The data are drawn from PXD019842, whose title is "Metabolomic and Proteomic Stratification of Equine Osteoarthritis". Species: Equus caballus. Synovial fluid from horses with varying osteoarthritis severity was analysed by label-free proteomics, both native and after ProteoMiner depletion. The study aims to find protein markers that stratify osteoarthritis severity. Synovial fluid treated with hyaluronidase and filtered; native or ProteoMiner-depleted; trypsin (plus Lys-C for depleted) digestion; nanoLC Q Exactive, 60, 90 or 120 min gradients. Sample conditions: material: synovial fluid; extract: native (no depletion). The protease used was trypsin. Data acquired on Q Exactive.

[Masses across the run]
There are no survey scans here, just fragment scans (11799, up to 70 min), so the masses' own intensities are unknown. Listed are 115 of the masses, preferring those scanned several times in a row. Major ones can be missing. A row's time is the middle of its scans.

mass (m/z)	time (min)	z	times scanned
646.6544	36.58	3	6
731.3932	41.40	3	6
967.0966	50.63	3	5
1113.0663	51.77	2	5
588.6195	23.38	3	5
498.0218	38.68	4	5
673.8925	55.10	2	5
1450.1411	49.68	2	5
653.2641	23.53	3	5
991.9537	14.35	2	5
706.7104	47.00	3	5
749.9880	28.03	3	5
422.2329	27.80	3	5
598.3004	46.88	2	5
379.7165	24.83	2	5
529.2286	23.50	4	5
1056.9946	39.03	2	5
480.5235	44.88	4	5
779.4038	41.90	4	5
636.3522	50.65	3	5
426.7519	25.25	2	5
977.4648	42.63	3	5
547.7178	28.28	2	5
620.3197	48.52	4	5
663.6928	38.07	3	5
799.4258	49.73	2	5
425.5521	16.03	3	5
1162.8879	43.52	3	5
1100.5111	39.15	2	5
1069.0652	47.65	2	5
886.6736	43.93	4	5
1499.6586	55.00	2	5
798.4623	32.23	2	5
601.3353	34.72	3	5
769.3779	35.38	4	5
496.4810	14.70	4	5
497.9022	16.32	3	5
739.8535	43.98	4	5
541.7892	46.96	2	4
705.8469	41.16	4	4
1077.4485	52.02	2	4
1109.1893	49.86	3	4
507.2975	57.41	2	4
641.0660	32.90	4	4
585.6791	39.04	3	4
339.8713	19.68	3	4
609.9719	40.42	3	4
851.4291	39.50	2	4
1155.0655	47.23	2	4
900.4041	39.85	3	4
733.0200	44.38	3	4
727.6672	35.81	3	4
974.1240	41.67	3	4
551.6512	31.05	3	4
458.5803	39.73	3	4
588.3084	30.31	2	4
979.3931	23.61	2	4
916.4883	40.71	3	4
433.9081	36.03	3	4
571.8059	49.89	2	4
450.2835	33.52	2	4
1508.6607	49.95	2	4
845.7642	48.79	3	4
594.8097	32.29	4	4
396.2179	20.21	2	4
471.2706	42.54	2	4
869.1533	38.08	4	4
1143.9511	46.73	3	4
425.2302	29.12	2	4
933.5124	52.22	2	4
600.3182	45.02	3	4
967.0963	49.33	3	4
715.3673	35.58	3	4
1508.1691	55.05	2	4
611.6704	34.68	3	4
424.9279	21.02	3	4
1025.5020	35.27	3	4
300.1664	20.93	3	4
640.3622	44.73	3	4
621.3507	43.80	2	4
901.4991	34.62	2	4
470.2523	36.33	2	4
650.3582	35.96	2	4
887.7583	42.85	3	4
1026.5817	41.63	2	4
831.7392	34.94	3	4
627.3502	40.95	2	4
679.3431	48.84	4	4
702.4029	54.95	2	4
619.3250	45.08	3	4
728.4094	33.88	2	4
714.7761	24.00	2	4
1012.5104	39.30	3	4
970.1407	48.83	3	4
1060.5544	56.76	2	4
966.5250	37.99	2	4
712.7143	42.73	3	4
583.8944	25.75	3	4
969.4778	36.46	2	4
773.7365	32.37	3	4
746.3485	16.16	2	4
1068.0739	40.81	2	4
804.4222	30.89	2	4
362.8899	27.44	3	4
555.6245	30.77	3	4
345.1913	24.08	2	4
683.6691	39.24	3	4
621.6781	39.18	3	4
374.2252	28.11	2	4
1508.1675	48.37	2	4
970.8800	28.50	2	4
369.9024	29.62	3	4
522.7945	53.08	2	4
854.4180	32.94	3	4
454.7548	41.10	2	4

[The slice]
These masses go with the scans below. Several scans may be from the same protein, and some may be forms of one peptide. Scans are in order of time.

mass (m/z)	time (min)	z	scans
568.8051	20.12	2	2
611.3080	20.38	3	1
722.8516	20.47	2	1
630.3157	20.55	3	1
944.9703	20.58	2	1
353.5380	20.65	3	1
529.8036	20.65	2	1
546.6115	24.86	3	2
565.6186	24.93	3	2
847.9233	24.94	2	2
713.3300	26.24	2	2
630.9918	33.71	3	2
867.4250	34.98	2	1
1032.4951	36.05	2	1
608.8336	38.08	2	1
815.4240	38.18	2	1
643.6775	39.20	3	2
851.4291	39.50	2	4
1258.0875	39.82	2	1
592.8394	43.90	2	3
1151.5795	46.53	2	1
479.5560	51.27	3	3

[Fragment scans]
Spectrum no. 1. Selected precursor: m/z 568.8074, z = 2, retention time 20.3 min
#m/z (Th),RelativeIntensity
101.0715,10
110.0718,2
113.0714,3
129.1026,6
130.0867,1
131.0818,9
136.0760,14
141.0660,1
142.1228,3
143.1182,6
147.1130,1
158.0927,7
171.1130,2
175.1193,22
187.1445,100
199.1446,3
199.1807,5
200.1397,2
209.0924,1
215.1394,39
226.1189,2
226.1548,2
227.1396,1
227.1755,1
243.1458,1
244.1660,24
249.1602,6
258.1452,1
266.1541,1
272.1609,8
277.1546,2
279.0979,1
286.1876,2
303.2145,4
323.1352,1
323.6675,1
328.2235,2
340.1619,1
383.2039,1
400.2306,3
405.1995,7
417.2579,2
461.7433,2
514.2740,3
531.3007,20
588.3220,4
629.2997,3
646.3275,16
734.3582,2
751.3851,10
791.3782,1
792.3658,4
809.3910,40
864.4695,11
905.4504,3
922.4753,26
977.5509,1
Annotation: y1 +R (175.1193); y2 +K (303.2145); y3 +N (417.2579); y4 +N (531.3007); y4^2+ (266.1541); y5 +N(deam) (646.3275); y5^2+ (323.6675); y6 +Y (809.3910); y6^2+ (405.1995); y7 +I (922.4753); y7^2+ (461.7433); b2 +TL (215.1394); b3 +I (328.2235); y1-NH3 (158.0927); y2-NH3 (286.1876); y3-NH3 (400.2306); y4-NH3 (514.2740); y5-NH3 (629.2997); y6-NH3 (792.3658); y7-NH3 (905.4504); a2 (187.1445); int(LI-CO) (199.1807); int(LI) (227.1755); int(NK) (243.1458); int(IY-CO) (249.1602); int(IY) (277.1546); int(YN(deam)) (279.0979); immonium Y (136.0760)
Candidates, best first:
1. TLIYN(deam)NNKR, probability 99%
Protein: Immmunoglobulin lambda light chain variable region (IGL, A0A0A1E9B4)

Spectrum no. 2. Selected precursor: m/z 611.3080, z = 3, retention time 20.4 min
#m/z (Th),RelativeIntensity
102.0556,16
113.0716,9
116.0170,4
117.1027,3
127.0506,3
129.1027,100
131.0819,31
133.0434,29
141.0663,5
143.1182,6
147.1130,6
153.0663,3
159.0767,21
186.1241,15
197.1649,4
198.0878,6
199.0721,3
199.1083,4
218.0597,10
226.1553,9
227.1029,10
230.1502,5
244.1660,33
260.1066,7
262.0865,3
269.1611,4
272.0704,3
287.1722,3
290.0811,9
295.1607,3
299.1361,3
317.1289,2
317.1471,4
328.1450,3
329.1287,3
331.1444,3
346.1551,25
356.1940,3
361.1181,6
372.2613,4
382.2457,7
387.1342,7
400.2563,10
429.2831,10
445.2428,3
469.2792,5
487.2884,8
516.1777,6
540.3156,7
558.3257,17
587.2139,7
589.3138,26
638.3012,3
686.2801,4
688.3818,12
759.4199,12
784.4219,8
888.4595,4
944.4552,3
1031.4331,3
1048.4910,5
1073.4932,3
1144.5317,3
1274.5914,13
Annotation: y1 +K (147.1130); y2 +P (244.1660); y3 +K (372.2613); y4 +G (429.2831); y5 +C(cam) (589.3138); y5^2+ (295.1607); y6 +V (688.3818); y7 +A (759.4199); y8 +E (888.4595); y9 +C(cam) (1048.4910); y11 +PE (1274.5914); b2 +AS (159.0767); b4 +GT (317.1471); b5 +K (445.2428); b6 +L (558.3257); b8 +PE (784.4219); b9 +C(cam) (944.4552); b10 +E (1073.4932); b11 +A (1144.5317); y1-H2O (129.1027); y2-H2O (226.1553); b2-H2O (141.0663); b3-H2O (198.0878); b4-H2O (299.1361); b6-H2O (540.3156); a2 (131.0819); int(GTK-H2O) (269.1611); int(GTK) (287.1722); int(VC(cam)G) (317.1289); int(AVC(cam)) (331.1444); int(C(cam)GK) (346.1551); int(C(cam)EA) (361.1181); int(PEC(cam)) (387.1342); int(GTKL) (400.2563); int(PEC(cam)E) (516.1777); int(PEC(cam)EA) (587.2139); int(PEC(cam)EAV) (686.2801); immonium E (102.0556); immonium C(cam) (133.0434)
Candidates, best first:
1. ASGTKLPEC(cam)EAVC(cam)GKPK, probability 99%
Protein: Haptoglobin (LOC100067869, F6XWM5)

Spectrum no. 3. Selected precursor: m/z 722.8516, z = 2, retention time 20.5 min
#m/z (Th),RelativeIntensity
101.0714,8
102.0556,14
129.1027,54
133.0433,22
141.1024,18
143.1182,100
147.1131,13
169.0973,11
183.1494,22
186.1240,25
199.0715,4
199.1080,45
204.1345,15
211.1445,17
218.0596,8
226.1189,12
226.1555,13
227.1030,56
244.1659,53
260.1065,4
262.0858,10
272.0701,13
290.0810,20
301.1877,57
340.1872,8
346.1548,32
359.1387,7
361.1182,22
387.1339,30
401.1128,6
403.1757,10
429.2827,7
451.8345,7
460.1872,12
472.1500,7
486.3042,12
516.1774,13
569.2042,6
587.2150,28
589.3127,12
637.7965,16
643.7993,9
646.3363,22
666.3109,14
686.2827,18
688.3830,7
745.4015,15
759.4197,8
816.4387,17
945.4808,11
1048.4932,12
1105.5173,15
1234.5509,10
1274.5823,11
Annotation: y1 +K (147.1131); y2 +P (244.1659); y3 +K(cam) (429.2827); y4 +G (486.3042); y5 +C(cam) (646.3363); y6 +V (745.4015); y7 +A (816.4387); y8 +E (945.4808); y9 +C(cam) (1105.5173); y10 +E (1234.5509); y11^2+ +P (666.3109); b2 +LP (211.1445); b3 +E (340.1872); y1-H2O (129.1027); y2-H2O (226.1555); a2 (183.1494); int(C(cam)EA) (361.1182); int(PEC(cam)) (387.1339); int(C(cam)GK(cam)) (403.1757); int(C(cam)EAV) (460.1872); int(PEC(cam)E) (516.1774); int(PEC(cam)EA) (587.2150); int(PEC(cam)EAV) (686.2827); immonium E (102.0556); immonium C(cam) (133.0433)
Candidates, best first:
1. LPEC(cam)EAVC(cam)GK(cam)PK, probability 60%
2. LPEC(cam)E(cam)AVC(cam)GKPK, probability 10%
Protein: Haptoglobin (LOC100067869, F6XWM5), if the peptide is right

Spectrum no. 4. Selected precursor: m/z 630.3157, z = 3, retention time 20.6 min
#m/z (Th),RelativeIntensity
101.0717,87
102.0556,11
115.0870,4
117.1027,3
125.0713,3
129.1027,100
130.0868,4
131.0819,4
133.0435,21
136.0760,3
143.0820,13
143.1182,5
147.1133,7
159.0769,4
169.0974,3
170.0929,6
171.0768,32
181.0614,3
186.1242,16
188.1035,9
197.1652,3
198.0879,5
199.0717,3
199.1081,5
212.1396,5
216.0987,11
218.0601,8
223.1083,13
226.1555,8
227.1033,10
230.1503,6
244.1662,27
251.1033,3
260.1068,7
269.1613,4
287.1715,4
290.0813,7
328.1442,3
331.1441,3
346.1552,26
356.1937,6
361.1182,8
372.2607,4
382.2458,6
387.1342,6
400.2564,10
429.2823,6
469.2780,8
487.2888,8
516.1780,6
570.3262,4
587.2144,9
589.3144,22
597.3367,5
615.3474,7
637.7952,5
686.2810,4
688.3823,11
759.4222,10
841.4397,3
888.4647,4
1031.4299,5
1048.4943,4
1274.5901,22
Annotation: y1 +K (147.1133); y2 +P (244.1662); y3 +K (372.2607); y4 +G (429.2823); y5 +C(cam) (589.3144); y6 +V (688.3823); y7 +A (759.4222); y8 +E (888.4647); y9 +C(cam) (1048.4943); y11 +PE (1274.5901); y11^2+ (637.7952); b2 +(cam)-AS (216.0987); b6 (615.3474); b8 +PE (841.4397); y1-H2O (129.1027); y1-NH3 (130.0868); y2-H2O (226.1555); b2-H2O (198.0879); b6-H2O (597.3367); a1 (101.0717); a2 (188.1035); int(GTK-H2O) (269.1613); int(GTK) (287.1715); int(AVC(cam)) (331.1441); int(C(cam)GK) (346.1552); int(C(cam)EA) (361.1182); int(PEC(cam)) (387.1342); int(GTKL) (400.2564); int(PEC(cam)E) (516.1780); int(PEC(cam)EA) (587.2144); int(PEC(cam)EAV) (686.2810); immonium E (102.0556); immonium C(cam) (133.0435)
Candidates, best first:
1. (cam)-ASGTKLPEC(cam)EAVC(cam)GKPK, probability 40%
2. ASGTK(cam)LPEC(cam)EAVC(cam)GKPK, probability 30%
Protein: Haptoglobin (LOC100067869, F6XWM5), if the peptide is right

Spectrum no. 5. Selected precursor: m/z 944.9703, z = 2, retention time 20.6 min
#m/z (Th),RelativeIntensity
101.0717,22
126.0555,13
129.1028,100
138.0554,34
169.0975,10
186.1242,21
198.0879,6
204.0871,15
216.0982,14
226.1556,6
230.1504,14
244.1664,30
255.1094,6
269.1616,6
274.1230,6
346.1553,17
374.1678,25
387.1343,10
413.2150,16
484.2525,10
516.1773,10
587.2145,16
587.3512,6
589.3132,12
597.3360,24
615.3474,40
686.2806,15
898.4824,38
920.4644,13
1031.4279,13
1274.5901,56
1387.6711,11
Annotation: y2 +PK (244.1664); y5 +C(cam)GK (589.3132); y11 (1274.5901); y12 +L (1387.6711); b2 +(cam)-AS (216.0982); b4 +GT (374.1678); b6 +KL (615.3474); y1-H2O (129.1028); y2-H2O (226.1556); b2-H2O (198.0879); b3-H2O (255.1094); b5-H2O (484.2525); b6-H2O (597.3360); a1 (101.0717); a6 (587.3512); int(GK) (186.1242); int(TK) (230.1504); int(C(cam)GK) (346.1553); int(PEC(cam)) (387.1343); int(PEC(cam)E) (516.1773); int(PEC(cam)EA) (587.2145); int(PEC(cam)EAV) (686.2806)
Candidates, best first:
1. (cam)-ASGTKLPEC(cam)EAVC(cam)GKPK, probability 35%
Protein: Haptoglobin (LOC100067869, F6XWM5), if the peptide is right

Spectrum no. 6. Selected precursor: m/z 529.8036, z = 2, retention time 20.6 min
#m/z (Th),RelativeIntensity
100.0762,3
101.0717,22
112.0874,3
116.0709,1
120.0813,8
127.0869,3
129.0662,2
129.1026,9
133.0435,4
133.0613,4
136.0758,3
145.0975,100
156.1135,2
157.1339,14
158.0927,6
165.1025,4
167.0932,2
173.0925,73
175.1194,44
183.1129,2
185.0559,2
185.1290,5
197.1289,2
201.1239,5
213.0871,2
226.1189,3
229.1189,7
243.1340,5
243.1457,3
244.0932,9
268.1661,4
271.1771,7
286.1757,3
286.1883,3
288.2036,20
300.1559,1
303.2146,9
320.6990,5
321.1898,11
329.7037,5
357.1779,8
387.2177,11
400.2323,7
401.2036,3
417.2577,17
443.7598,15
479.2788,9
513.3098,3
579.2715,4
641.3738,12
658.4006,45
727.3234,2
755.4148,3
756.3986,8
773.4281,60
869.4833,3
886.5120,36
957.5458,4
Annotation: y1 +R (175.1194); y2 +K (303.2146); y3 +N (417.2577); y5 +QI (658.4006); y5^2+ (329.7037); y6 +D (773.4281); y6^2+ (387.2177); y7 +L (886.5120); y7^2+ (443.7598); y8 +A (957.5458); y8^2+ (479.2788); b2 +TA (173.0925); b3 +L (286.1757); b4 +D (401.2036); y1-NH3 (158.0927); y2-NH3 (286.1883); y3-NH3 (400.2323); y5-NH3 (641.3738); y5-NH3^2+ (321.1898); y6-H2O (755.4148); y7-NH3 (869.4833); b3-H2O (268.1661); a2 (145.0975); int(AL-CO) (157.1339); int(AL) (185.1290); int(LD-CO) (201.1239); int(LD) (229.1189); int(NK) (243.1457); int(DQ) (244.0932); int(ALD) (300.1559); int(LDQ) (357.1779); immonium Q (101.0717); immonium R-NH3 (112.0874)
Candidates, best first:
1. TALDQINKR, probability 99%
Protein: Histidine-rich glycoprotein (hrg, A0A915VF08)

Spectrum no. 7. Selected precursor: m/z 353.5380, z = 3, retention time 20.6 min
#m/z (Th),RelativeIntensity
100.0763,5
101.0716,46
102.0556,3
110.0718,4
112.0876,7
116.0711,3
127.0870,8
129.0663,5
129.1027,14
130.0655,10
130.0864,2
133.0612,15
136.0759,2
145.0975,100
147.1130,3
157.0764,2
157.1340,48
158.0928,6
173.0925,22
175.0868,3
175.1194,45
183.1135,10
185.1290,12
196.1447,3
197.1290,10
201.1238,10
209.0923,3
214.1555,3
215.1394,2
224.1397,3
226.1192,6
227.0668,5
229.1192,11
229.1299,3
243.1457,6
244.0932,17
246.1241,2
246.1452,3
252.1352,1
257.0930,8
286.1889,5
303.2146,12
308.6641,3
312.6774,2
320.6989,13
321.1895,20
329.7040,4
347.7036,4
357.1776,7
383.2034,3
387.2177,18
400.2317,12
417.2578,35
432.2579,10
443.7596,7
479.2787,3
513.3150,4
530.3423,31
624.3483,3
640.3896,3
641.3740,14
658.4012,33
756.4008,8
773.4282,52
Same neutral mass as scan 6, at another charge and at about the same time. Recurring here: that scan's y2, y3, y5, y5^2+, y6, y6^2+, y7^2+ and y8^2+.
Annotation: y1 +R (175.1194); y2 +K (303.2146); y3 +N (417.2578); y4 +I (530.3423); y5 +Q (658.4012); y5^2+ (329.7040); y6 +D (773.4282); y6^2+ (387.2177); y7^2+ +L (443.7596); y8^2+ +A (479.2787); b2 +TA (173.0925); y1-NH3 (158.0928); y2-NH3 (286.1889); y3-NH3 (400.2317); y4-NH3 (513.3150); y5-NH3 (641.3740); y5-NH3^2+ (321.1895); a2 (145.0975); int(AL-CO) (157.1340); int(AL) (185.1290); int(LD-CO) (201.1238); int(LD) (229.1192); int(NK) (243.1457); int(DQ) (244.0932); int(LDQ) (357.1776); immonium Q (101.0716); immonium R-NH3 (112.0876)
Candidates, best first:
1. TALDQINKR, probability 99%
Protein: Histidine-rich glycoprotein (hrg, A0A915VF08)

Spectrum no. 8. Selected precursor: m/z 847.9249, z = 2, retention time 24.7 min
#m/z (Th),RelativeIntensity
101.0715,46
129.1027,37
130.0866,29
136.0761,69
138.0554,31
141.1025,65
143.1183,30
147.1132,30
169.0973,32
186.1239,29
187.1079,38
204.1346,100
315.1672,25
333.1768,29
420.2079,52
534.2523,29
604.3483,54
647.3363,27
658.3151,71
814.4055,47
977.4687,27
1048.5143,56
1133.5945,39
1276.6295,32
Annotation: y1 +K (147.1132); y2 +E(cam) (333.1768); y3 +S (420.2079); y4 +N (534.2523); y5 +L (647.3363); b6 (658.3151); b8 +GV (814.4055); b9 +Y (977.4687); b10 +A (1048.5143); y1-H2O (129.1027); y1-NH3 (130.0866); y2-H2O (315.1672); immonium Y (136.0761)
Candidates, best first:
1. LRSEGDGVYALNSE(cam)K, probability 60%
2. LRSEGDGVYALNSEK(cam), probability 15%
Protein: Haptoglobin (LOC100067869, F6XWM5), if the peptide is right

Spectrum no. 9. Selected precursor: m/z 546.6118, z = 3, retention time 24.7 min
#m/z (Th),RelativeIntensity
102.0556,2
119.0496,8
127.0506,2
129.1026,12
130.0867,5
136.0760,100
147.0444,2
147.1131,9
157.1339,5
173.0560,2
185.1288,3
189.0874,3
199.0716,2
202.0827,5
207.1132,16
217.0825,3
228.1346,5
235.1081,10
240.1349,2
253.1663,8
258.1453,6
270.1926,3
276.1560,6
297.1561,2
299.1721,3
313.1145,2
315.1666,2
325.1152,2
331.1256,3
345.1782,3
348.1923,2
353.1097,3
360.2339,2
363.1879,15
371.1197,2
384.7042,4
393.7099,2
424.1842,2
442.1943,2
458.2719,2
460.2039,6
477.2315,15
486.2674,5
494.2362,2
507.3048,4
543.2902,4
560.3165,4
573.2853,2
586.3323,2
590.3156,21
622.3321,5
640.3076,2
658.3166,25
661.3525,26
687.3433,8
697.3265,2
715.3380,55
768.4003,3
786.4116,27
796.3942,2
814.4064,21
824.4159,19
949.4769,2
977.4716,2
Annotation: y1 +K (147.1131); y2 +E (276.1560); y3 +S (363.1879); y4 +N (477.2315); y5 +L (590.3156); y6 +A (661.3525); y7 +Y (824.4159); b2 +LR (270.1926); b4 +SE (486.2674); b5 +G (543.2902); b6 +D (658.3166); b7 +G (715.3380); b8 +V (814.4064); b9 +Y (977.4716); y1-H2O (129.1026); y1-NH3 (130.0867); y2-H2O (258.1453); y3-H2O (345.1782); y4-NH3 (460.2039); y5-NH3 (573.2853); b2-NH3 (253.1663); b6-H2O (640.3076); b7-H2O (697.3265); b8-H2O (796.3942); a4 (458.2719); a7 (687.3433); a8 (786.4116); a9 (949.4769); int(AL-CO) (157.1339); int(GD) (173.0560); int(AL) (185.1288); int(SE-CO) (189.0874); int(SE-H2O) (199.0716); int(NS) (202.0827); int(YA-CO) (207.1132); int(SE) (217.0825); int(LN) (228.1346); int(YA) (235.1081); int(LNS-H2O) (297.1561); int(ALN) (299.1721); int(NSE-H2O) (313.1145); int(LNS) (315.1666); int(NSE) (331.1256); int(YAL) (348.1923); immonium E (102.0556); immonium Y (136.0760)
Candidates, best first:
1. LRSEGDGVYALNSEK, probability 99%
Protein: Haptoglobin (LOC100067869, F6XWM5)

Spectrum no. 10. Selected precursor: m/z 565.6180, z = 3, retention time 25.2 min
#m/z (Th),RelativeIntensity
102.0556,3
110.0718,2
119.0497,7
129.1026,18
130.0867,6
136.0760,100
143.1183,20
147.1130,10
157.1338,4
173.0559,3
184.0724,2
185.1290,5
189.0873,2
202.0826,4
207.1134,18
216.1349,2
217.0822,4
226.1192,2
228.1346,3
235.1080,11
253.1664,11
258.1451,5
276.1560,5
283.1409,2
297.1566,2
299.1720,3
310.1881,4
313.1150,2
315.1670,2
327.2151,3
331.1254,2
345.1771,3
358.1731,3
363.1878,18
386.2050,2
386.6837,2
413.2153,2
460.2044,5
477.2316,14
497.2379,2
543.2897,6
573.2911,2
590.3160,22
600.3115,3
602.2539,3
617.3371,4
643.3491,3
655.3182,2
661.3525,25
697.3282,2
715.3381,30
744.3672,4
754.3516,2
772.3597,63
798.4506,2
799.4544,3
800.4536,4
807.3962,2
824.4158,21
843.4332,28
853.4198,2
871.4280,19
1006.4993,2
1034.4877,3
Against scan 9, this peptide measures about 57.02 Da heavier. The peaks in common include that scan's y1, y2, y3, y4, y5, y6 and y7. Shifted by that mass: that scan's b2 to 327.2151, b4 to 543.2897, b5 to 600.3115, b6 to 715.3381, b7 to 772.3597.
Annotation: y1 +K (147.1130); y2 +E (276.1560); y3 +S (363.1878); y4 +N (477.2316); y5 +L (590.3160); y6 +A (661.3525); y7 +Y (824.4158); b2 +(cam)-LR (327.2151); b4 +SE (543.2897); b5 +G (600.3115); b6 +D (715.3381); b6^2+ (358.1731); b7 +G (772.3597); b7^2+ (386.6837); b8 +V (871.4280); b9 +Y (1034.4877); y1-H2O (129.1026); y1-NH3 (130.0867); y2-H2O (258.1451); y3-H2O (345.1771); y4-NH3 (460.2044); y5-NH3 (573.2911); y7-NH3 (807.3962); b2-NH3 (310.1881); b6-H2O (697.3282); b7-H2O (754.3516); b8-H2O (853.4198); a1 (143.1183); a7 (744.3672); a8 (843.4332); a9 (1006.4993); int(AL-CO) (157.1338); int(GD) (173.0559); int(NS-H2O) (184.0724); int(AL) (185.1290); int(SE-CO) (189.0873); int(NS) (202.0826); int(YA-CO) (207.1134); int(SE) (217.0822); int(LN) (228.1346); int(YA) (235.1080); int(LNS-H2O) (297.1566); int(ALN) (299.1720); int(NSE-H2O) (313.1150); int(LNS) (315.1670); int(NSE) (331.1254); int(ALNS) (386.2050); immonium E (102.0556); immonium Y (136.0760)
Candidates, best first:
1. (cam)-LRSEGDGVYALNSEK, probability 75%
Protein: Haptoglobin (LOC100067869, F6XWM5), if the peptide is right

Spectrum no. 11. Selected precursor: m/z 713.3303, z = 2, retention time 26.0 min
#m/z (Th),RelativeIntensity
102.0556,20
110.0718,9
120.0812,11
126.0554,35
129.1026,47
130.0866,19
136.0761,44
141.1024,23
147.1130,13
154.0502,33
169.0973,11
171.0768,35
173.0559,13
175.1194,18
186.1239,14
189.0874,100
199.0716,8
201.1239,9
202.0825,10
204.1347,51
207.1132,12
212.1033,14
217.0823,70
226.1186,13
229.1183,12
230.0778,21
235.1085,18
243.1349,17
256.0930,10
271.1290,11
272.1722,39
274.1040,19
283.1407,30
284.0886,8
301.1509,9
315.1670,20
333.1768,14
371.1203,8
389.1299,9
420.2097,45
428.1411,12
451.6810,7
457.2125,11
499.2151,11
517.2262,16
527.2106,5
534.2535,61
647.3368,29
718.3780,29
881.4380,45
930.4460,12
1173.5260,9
Annotation: y1 +K (147.1130); y2 +E(cam) (333.1768); y3 +S (420.2097); y4 +N (534.2535); y5 +L (647.3368); y6 +A (718.3780); y7 +Y (881.4380); b2 +SE (217.0823); b3 +G (274.1040); b4 +D (389.1299); y1-H2O (129.1026); y1-NH3 (130.0866); y2-H2O (315.1670); y4-NH3 (517.2262); b2-H2O (199.0716); b3-H2O (256.0930); b4-H2O (371.1203); b5-H2O (428.1411); b6-H2O (527.2106); a2 (189.0874); int(GD) (173.0559); int(NS) (202.0825); int(YA-CO) (207.1132); int(GDG) (230.0778); int(YA) (235.1085); immonium E (102.0556); immonium Y (136.0761)
Candidates, best first:
1. SEGDGVYALNSE(cam)K, probability 75%
Protein: Haptoglobin (LOC100067869, F6XWM5), if the peptide is right

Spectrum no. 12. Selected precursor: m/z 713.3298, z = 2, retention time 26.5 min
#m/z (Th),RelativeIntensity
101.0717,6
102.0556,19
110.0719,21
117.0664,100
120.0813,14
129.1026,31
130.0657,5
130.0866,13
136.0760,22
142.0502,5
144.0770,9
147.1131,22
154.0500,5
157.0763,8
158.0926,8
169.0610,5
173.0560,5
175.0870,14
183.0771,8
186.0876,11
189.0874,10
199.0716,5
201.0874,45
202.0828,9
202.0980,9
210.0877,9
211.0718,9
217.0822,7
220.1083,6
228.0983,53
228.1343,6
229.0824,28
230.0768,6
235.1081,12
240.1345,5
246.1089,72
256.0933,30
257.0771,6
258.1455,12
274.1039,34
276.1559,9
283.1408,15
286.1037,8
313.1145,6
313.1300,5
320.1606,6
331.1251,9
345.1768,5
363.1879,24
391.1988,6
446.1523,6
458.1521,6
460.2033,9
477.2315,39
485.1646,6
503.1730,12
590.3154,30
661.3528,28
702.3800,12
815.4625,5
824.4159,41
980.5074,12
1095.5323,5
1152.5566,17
Annotation: y1 +K (147.1131); y2 +E (276.1559); y3 +S (363.1879); y4 +N (477.2315); y5 +L (590.3154); y6 +A (661.3528); y7 +Y (824.4159); y9 +GV (980.5074); y10 +D (1095.5323); y11 +G (1152.5566); b2 +(cam)-SE (274.1039); b3 +G (331.1251); b4 +D (446.1523); b5 +G (503.1730); y1-H2O (129.1026); y1-NH3 (130.0866); y2-H2O (258.1455); y3-H2O (345.1768); y4-NH3 (460.2033); b2-H2O (256.0933); b3-H2O (313.1145); b5-H2O (485.1646); a1 (117.0664); a2 (246.1089); int(GD) (173.0560); int(SE-CO) (189.0874); int(SE-H2O) (199.0716); int(NS) (202.0828); int(SE) (217.0822); int(LN) (228.1343); int(GDG) (230.0768); int(YA) (235.1081); int(GVY) (320.1606); int(GVYA) (391.1988); immonium E (102.0556); immonium Y (136.0760)
Candidates, best first:
1. (cam)-SEGDGVYALNSEK, probability 45%
2. SE(cam)GDGVYALNSEK, probability 25%
Protein: Haptoglobin (LOC100067869, F6XWM5), if the peptide is right

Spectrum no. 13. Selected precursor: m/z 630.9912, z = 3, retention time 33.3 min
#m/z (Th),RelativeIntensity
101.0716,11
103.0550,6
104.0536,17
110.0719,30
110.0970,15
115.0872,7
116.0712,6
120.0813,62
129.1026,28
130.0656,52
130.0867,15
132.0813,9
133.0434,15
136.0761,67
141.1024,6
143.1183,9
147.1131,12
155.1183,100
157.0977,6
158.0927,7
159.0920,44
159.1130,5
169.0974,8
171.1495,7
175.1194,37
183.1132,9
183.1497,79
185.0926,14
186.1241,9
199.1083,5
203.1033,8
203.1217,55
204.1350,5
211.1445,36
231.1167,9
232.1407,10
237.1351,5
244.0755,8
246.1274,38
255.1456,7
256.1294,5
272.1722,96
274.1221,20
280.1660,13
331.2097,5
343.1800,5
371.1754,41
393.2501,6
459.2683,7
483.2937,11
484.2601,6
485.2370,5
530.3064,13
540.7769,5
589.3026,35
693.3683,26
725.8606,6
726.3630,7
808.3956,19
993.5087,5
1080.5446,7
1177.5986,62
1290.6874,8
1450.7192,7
Annotation: y1 +R (175.1194); y2 +G (232.1407); y3 +V (331.2097); y4 +Q (459.2683); y5 +A (530.3064); y6 +Y (693.3683); y7 +D (808.3956); y8 +K(cam) (993.5087); y9 +S (1080.5446); y9^2+ (540.7769); y10 +P (1177.5986); y10^2+ (589.3026); y11 +L (1290.6874); y12 +C(cam) (1450.7192); y12^2+ (725.8606); b2 +VM (231.1167); y1-NH3 (158.0927); a2 (203.1217); int(PIC(cam)) (371.1754); int(LPSK(cam)) (483.2937); int(PIC(cam)L) (484.2601); int(PSK(cam)D) (485.2370); immonium Q (101.0716); immonium M (104.0536); immonium C(cam) (133.0434); immonium Y (136.0761); y12^2+ M+1 (726.3630)
Candidates, best first:
1. VMPIC(cam)LPSK(cam)DYAQVGR, probability 90%
Protein: Haptoglobin (LOC100067869, F6XWM5)

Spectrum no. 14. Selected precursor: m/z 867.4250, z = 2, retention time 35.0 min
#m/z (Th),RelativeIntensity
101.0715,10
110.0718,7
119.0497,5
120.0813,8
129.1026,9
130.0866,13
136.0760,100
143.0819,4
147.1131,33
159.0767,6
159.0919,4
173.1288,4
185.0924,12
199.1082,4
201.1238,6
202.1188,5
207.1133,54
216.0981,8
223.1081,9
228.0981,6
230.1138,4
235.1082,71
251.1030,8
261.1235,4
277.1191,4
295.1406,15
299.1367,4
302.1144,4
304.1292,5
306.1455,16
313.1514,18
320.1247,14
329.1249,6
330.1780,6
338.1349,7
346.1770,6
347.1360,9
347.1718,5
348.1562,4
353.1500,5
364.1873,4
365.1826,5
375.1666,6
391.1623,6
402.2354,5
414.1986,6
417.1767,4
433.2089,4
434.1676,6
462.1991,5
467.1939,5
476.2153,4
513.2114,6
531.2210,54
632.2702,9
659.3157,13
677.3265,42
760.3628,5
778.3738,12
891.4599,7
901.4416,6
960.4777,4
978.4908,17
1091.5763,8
Annotation: y1 +K (147.1131); y2 +W(diox) (365.1826); y5 +PSQ (677.3265); y6 +T (778.3738); y7 +L (891.4599); y8 +S (978.4908); y9 +L (1091.5763); b2 +YA (235.1082); b3 +A (306.1455); y1-H2O (129.1026); y1-NH3 (130.0866); y2-H2O (347.1718); y2-NH3 (348.1562); y3-NH3 (476.2153); y5-H2O (659.3157); y6-H2O (760.3628); y8-H2O (960.4777); b4-H2O (375.1666); b5-H2O (462.1991); a2 (207.1133); int(AA) (143.0819); int(AS) (159.0767); int(LS-CO) (173.1288); int(PS) (185.0924); int(TP) (199.1082); int(LS) (201.1238); int(SQ) (216.0981); int(SY-CO) (223.1081); int(AAS) (230.1138); int(SY) (251.1030); int(PSQ-H2O) (295.1406); int(PSQ) (313.1514); int(SSY-H2O) (320.1247); int(SSY) (338.1349); int(SYL-H2O) (346.1770); int(QW(diox)) (347.1360); int(SYL) (364.1873); int(TPSQ) (414.1986); int(SQW(diox)) (434.1676); int(PSQW(diox)) (531.2210); immonium Q (101.0715); immonium Y (136.0760); immonium W (159.0919)
Candidates, best first:
1. YAASSYLSLTPSQW(diox)K, probability 90%
Protein: a variant or close relative of Immmunoglobulin lambda light chain variable region (IGL, A0A0A1E6K4)

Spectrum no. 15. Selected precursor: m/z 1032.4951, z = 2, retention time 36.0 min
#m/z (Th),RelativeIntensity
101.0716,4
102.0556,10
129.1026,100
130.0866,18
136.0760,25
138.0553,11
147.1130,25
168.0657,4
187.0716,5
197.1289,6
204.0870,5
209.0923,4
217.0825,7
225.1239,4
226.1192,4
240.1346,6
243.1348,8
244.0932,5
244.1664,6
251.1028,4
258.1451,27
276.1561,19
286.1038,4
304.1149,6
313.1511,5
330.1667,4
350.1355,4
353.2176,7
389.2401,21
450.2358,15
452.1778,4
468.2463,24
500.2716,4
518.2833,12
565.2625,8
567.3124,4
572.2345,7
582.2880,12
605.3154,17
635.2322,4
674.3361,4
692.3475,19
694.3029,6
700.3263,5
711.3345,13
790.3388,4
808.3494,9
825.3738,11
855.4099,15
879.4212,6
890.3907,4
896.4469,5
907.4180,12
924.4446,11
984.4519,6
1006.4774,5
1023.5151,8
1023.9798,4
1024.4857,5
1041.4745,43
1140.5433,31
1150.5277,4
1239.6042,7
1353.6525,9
Annotation: y1 +K (147.1130); y2 +E (276.1561); y3 +L (389.2401); y4 +E (518.2833); y5 +S (605.3154); y6 +S (692.3475); y7 +Y (855.4099); y8 +E (984.4519); y9 +G (1041.4745); y10 +V (1140.5433); y11 +V (1239.6042); y12 +N (1353.6525); b2 +(pyro)-QL (225.1239); b3 +K (353.2176); b4 +D (468.2463); b5 +N (582.2880); b6 +E (711.3345); b7 +N (825.3738); b8 +V (924.4446); b9 +V (1023.5151); y1-H2O (129.1026); y1-NH3 (130.0866); y2-H2O (258.1451); y4-H2O (500.2716); y6-H2O (674.3361); b4-H2O (450.2358); b5-NH3 (565.2625); b6-NH3 (694.3029); b7-NH3 (808.3494); b8-NH3 (907.4180); b9-NH3 (1006.4774); a2 (197.1289); a8 (896.4469); p-NH3^2+ (1023.9798); int(GE) (187.0716); int(SE) (217.0825); int(EL) (243.1348); int(NE) (244.0932); int(YS) (251.1028); int(SSE-H2O) (286.1038); int(SSE) (304.1149); int(SEL) (330.1667); int(GEY) (350.1355); immonium Q (101.0716); immonium E (102.0556); immonium Y (136.0760); p-NH3^2+ M+1 (1024.4857)
Candidates, best first:
1. (pyro)-QLKDNENVVGEYSSELEK, probability 99%
Protein: Fibrinogen beta chain (FGB, F6PH38)

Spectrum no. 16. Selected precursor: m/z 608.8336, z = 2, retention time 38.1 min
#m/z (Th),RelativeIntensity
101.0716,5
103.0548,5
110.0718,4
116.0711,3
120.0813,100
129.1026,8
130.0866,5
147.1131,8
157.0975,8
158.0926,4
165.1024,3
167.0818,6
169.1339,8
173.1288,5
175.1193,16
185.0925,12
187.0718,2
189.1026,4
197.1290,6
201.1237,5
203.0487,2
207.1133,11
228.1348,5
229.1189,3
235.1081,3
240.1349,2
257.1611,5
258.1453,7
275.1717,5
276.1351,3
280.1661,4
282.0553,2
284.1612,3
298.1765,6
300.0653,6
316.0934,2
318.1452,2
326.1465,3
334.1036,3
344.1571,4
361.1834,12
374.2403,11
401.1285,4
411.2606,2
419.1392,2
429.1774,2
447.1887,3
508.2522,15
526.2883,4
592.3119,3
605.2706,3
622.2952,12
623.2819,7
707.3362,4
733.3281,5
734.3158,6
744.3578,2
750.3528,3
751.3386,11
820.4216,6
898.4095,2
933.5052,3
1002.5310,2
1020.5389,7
Annotation: y1 +K (147.1131); y2 +Q (275.1717); y3 +V (374.2403); y4 +W(diox) (592.3119); y5 +D (707.3362); y6 +L (820.4216); y7 +I (933.5052); y8 +S (1020.5389); b2 +VP (197.1290); b3 +S (284.1612); y1-H2O (129.1026); y1-NH3 (130.0866); y2-H2O (257.1611); y2-NH3 (258.1453); y8-H2O (1002.5310); a2 (169.1339); immonium Q (101.0716)
Candidates, best first:
1. VPSILDW(diox)VQK, probability 90%
Protein: Haptoglobin (LOC100067869, F6XWM5)

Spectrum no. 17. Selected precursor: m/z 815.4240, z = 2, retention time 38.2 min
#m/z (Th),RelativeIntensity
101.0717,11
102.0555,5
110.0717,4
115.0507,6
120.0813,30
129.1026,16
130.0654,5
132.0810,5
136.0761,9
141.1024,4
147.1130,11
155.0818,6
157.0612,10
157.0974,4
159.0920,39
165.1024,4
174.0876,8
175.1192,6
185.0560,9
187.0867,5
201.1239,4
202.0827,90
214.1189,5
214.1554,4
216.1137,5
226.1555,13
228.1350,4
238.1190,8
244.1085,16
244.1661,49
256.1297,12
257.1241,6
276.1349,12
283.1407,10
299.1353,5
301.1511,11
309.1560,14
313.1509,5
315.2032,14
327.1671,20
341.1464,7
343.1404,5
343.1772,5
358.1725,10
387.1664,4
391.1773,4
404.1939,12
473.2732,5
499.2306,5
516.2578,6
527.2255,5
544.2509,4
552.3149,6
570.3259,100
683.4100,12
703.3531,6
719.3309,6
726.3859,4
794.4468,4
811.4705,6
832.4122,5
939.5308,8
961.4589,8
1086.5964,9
Annotation: y1 +K (147.1130); y2 +P (244.1661); y3 +A (315.2032); y5 +GT (473.2732); y6 +P (570.3259); y7 +I (683.4100); y8 +Q (811.4705); y9 +Q (939.5308); y1-H2O (129.1026); y2-H2O (226.1555); y6-H2O (552.3149); y8-NH3 (794.4468); int(AVG) (228.1350); int(PGT-H2O) (238.1190); int(PGT) (256.1297); int(PGTA) (327.1671); int(VGW) (343.1772); immonium Q (101.0717); immonium Y (136.0761); immonium W (159.0920)
Candidates, best first:
1. NAVGWYQQIPGTAPK, probability 99%
Protein: a variant or close relative of Immmunoglobulin lambda light chain variable region (IGL, A0A0A1E6K4)

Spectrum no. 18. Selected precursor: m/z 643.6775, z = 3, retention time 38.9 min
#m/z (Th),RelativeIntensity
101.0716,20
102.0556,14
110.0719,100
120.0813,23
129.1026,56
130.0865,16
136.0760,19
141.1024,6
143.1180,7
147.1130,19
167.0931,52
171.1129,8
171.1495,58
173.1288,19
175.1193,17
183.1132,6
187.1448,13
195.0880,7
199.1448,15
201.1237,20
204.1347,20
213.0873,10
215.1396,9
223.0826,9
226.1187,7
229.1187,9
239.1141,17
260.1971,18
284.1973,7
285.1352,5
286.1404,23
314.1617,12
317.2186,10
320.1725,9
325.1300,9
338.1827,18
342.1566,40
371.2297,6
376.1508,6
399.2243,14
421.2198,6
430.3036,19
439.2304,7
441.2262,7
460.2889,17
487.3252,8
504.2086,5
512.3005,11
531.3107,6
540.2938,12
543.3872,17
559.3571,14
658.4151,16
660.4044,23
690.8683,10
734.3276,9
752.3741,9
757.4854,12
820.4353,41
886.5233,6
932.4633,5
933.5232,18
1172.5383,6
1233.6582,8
Annotation: y1 +K (147.1130); y2 +I (260.1971); y3^2+ +L (187.1448); y4 +G (430.3036); y5 +I (543.3872); y6 +D (658.4151); y7 +V (757.4854); y8 +E (886.5233); b2 +VV (199.1448); b4 +FH(cam) (540.2938); b6 +PD (752.3741); b9 +YQE (1172.5383); y1-H2O (129.1026); y1-NH3 (130.0865); a2 (171.1495); a4 (512.3005); int(IGL) (284.1973); int(DIG) (286.1404); int(PDY) (376.1508); int(DIGL) (399.2243); int(VFH(cam)) (441.2262); int(PDYQ) (504.2086); immonium Q (101.0716); immonium E (102.0556); immonium H (110.0719); immonium F (120.0813); immonium Y (136.0760)
Candidates, best first:
1. VVFH(cam)PDYQEVDIGLIK, probability 60%
2. (cam)-VVFHPDYQEVDIGLIK, probability 15%
Protein: Haptoglobin (LOC100067869, F6XWM5), if the peptide is right

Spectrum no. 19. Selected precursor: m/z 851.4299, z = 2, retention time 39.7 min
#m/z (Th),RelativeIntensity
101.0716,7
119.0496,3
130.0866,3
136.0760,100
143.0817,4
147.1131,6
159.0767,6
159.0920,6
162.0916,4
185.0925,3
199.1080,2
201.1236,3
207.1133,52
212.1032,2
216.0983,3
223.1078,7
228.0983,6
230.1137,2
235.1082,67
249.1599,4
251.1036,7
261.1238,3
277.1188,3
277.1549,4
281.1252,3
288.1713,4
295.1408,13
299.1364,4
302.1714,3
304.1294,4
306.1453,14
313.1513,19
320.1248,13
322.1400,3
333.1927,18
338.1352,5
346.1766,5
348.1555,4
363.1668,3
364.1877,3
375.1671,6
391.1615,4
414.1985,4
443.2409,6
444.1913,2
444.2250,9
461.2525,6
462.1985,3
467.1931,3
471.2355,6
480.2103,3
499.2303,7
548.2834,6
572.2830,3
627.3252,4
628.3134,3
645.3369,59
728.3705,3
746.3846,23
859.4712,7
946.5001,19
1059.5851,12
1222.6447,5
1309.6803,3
Against scan 14, the neutral mass is about 31.99 Da lighter. Recurring here: scan 14's b2, b3 and y1. Moved by the same mass: that scan's y2 to 333.1927, y5 to 645.3369, y6 to 746.3846, y7 to 859.4712, y8 to 946.5001.
Annotation: y1 +K (147.1131); y2 +W (333.1927); y3 +Q (461.2525); y4 +S (548.2834); y5 +P (645.3369); y6 +T (746.3846); y7 +L (859.4712); y8 +S (946.5001); y9 +L (1059.5851); y10 +Y (1222.6447); y11 +S (1309.6803); b2 +YA (235.1082); b3 +A (306.1453); b5 +SS (480.2103); y1-NH3 (130.0866); y3-H2O (443.2409); y3-NH3 (444.2250); y5-H2O (627.3252); y5-NH3 (628.3134); y6-H2O (728.3705); b4-H2O (375.1671); b5-H2O (462.1985); a2 (207.1133); int(AA) (143.0817); int(AS) (159.0767); int(PS) (185.0925); int(TP) (199.1080); int(LS) (201.1236); int(AAS-H2O) (212.1032); int(SQ) (216.0983); int(SY-CO) (223.1078); int(AAS) (230.1137); int(YL-CO) (249.1599); int(SY) (251.1036); int(YL) (277.1549); int(PSQ-H2O) (295.1408); int(SLT) (302.1714); int(PSQ) (313.1513); int(SSY-H2O) (320.1248); int(SSY) (338.1352); int(SYL-H2O) (346.1766); int(SYL) (364.1877); int(TPSQ) (414.1985); int(PSQW) (499.2303); immonium Q (101.0716); immonium Y (136.0760); immonium W (159.0920)
Candidates, best first:
1. YAASSYLSLTPSQWK, probability 99%
Protein: a variant or close relative of Immmunoglobulin lambda light chain variable region (IGL, A0A0A1E6K4)

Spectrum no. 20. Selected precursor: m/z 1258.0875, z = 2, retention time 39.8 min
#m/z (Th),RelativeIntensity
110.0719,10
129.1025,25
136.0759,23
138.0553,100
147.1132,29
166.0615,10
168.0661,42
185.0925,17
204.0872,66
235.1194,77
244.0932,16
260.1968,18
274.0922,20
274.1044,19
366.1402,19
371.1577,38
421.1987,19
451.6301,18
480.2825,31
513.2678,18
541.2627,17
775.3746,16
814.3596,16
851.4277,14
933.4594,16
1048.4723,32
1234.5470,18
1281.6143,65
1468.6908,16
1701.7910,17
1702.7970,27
Annotation: y1 +K (147.1132); y2 +L (260.1968); y4 +GY (480.2825); y7 +QNE (851.4277); y11 (1281.6143); y14 +PHW (1701.7910); b3 +TGD (274.1044); b4 +P (371.1577); b9 (814.3596); b11 +PH (1048.4723); b12 +W (1234.5470); y1-H2O (129.1025); int(GEG) (244.0932); int(PHW) (421.1987); int(PSGEGL) (541.2627); immonium H (110.0719); immonium Y (136.0759); y14 M+1 (1702.7970)
Candidates, best first:
1. TGDPSGEGLPHWPAFDQNEGYLK, probability 90%
Protein: Carboxylic ester hydrolase (LOC100050685, A0A9L0SFT5)

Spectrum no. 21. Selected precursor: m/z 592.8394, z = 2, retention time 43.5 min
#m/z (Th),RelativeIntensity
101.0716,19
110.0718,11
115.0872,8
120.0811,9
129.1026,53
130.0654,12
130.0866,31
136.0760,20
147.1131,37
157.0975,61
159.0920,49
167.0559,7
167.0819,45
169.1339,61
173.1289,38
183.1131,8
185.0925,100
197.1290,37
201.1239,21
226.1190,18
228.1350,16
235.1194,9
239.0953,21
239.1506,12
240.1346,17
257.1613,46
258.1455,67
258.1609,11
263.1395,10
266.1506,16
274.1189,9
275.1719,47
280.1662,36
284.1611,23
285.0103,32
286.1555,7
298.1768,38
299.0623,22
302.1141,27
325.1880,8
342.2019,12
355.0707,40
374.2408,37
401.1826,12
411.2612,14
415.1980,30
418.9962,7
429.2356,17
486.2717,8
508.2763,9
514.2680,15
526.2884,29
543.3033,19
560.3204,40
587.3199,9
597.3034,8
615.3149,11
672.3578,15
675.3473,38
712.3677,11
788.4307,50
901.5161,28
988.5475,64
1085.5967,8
Relative to scan 16, this peptide measures about 31.99 Da lighter. The peaks in common include that scan's b2, b3, y1, y2 and y3. Shifted by that mass: that scan's y4 to 560.3204, y5 to 675.3473, y6 to 788.4307, y7 to 901.5161, y8 to 988.5475.
Annotation: y1 +K (147.1131); y2 +Q (275.1719); y3 +V (374.2408); y4 +W (560.3204); y5 +D (675.3473); y6 +L (788.4307); y7 +I (901.5161); y8 +S (988.5475); y9 +P (1085.5967); y9^2+ (543.3033); b2 +VP (197.1290); b3 +S (284.1611); y1-H2O (129.1026); y1-NH3 (130.0866); y2-H2O (257.1613); y2-NH3 (258.1455); b3-H2O (266.1506); a2 (169.1339); int(PSI-H2O) (280.1662); int(PSI) (298.1768); int(ILD) (342.2019); int(DWV) (401.1826); int(PSIL) (411.2612); int(LDW) (415.1980); int(SILD) (429.2356); int(LDWV) (514.2680); int(PSILD) (526.2884); int(PSILDW) (712.3677); immonium Q (101.0716); immonium W (159.0920)
Candidates, best first:
1. VPSILDWVQK, probability 99%
Protein: Haptoglobin (LOC100067869, F6XWM5)

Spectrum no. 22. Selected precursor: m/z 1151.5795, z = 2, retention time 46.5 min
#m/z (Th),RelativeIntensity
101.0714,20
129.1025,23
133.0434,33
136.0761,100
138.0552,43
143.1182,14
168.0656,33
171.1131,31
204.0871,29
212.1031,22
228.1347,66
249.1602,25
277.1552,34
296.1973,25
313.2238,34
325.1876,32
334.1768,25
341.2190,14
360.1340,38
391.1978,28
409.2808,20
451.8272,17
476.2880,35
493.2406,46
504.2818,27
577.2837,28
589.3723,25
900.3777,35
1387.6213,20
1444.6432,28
Annotation: y5 (577.2837); y7 +C(cam)Y (900.3777); y11 (1387.6213); y12 +G (1444.6432); b2 +GL (171.1131); b3 +G (228.1347); b4 +L (341.2190); b5 +Y (504.2818); y1-H2O (129.1025); a2 (143.1182); a4 (313.2238); a5 (476.2880); int(PNL) (325.1876); int(GLY) (334.1768); int(NLY) (391.1978); immonium Q (101.0714); immonium C(cam) (133.0434); immonium Y (136.0761)
Candidates, best first:
1. GLGLYLIQGPNLYC(cam)YSDVEK, probability 90%
Protein: Hemopexin (HPX, F6X1I8)

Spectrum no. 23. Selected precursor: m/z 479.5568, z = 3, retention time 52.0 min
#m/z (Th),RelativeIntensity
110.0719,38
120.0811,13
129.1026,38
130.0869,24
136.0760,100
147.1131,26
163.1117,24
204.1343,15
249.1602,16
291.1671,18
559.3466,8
Annotation: y1 +K (147.1131); y2 +G (204.1343); y3 +S (291.1671); y1-H2O (129.1026); y1-NH3 (130.0869)
Candidates, best first:
1. VNGC(cam)STPLGMESGK, probability 60%
Protein: Coagulation factor V (F5, F7DZ01), if the peptide is right

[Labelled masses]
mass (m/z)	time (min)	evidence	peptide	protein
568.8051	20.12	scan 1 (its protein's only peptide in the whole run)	TLIYN(deam)NNKR	IGL (rests on one peptide)
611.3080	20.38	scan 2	ASGTKLPEC(cam)EAVC(cam)GKPK	Haptoglobin (F6XWM5)
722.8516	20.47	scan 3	LPEC(cam)EAVC(cam)GK(cam)PK (uncertain)	Haptoglobin (F6XWM5), if the peptide is right
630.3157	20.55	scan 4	(cam)-ASGTKLPEC(cam)EAVC(cam)GKPK (only a guess)	Haptoglobin (F6XWM5), if the peptide is right
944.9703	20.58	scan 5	(cam)-ASGTKLPEC(cam)EAVC(cam)GKPK (only a guess)	Haptoglobin (F6XWM5), if the peptide is right
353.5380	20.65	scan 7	TALDQINKR	hrg
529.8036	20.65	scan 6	TALDQINKR	hrg
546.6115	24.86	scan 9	LRSEGDGVYALNSEK	Haptoglobin (F6XWM5)
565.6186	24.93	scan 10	(cam)-LRSEGDGVYALNSEK (uncertain)	Haptoglobin (F6XWM5), if the peptide is right
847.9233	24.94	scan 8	LRSEGDGVYALNSE(cam)K (uncertain)	Haptoglobin (F6XWM5), if the peptide is right
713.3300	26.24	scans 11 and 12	SEGDGVYALNSE(cam)K (uncertain)	Haptoglobin (F6XWM5), if the peptide is right
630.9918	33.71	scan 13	VMPIC(cam)LPSK(cam)DYAQVGR	Haptoglobin (F6XWM5)
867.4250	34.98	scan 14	YAASSYLSLTPSQW(diox)K	a variant or close relative of IGL
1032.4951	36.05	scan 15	(pyro)-QLKDNENVVGEYSSELEK	FGB
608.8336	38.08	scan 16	VPSILDW(diox)VQK	Haptoglobin (F6XWM5)
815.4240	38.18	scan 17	NAVGWYQQIPGTAPK	a variant or close relative of IGL
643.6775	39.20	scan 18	VVFH(cam)PDYQEVDIGLIK (uncertain)	Haptoglobin (F6XWM5), if the peptide is right
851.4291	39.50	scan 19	YAASSYLSLTPSQWK	a variant or close relative of IGL
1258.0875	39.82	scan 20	TGDPSGEGLPHWPAFDQNEGYLK	Carboxylic ester hydrolase (A0A9L0SFT5)
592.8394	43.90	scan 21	VPSILDWVQK	Haptoglobin (F6XWM5)
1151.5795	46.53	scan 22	GLGLYLIQGPNLYC(cam)YSDVEK	HPX
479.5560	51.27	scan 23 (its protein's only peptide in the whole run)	VNGC(cam)STPLGMESGK (uncertain)	Coagulation factor V (F7DZ01), if the peptide is right (rests on one peptide)

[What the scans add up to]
- Scans 2, 9, 13, 16 and 21: 4 peptides of Haptoglobin (LOC100067869, F6XWM5). These scans cover residues 77-91, 97-113, 222-237 and 352-361 of its 366 residues. Scans 3, 4, 5, 8, 10, 11, 12 and 18 may belong here too.
- Scans 14, 17 and 19: 2 peptides of Immmunoglobulin lambda light chain variable region (IGL, A0A0A1E6K4) or of its close relatives.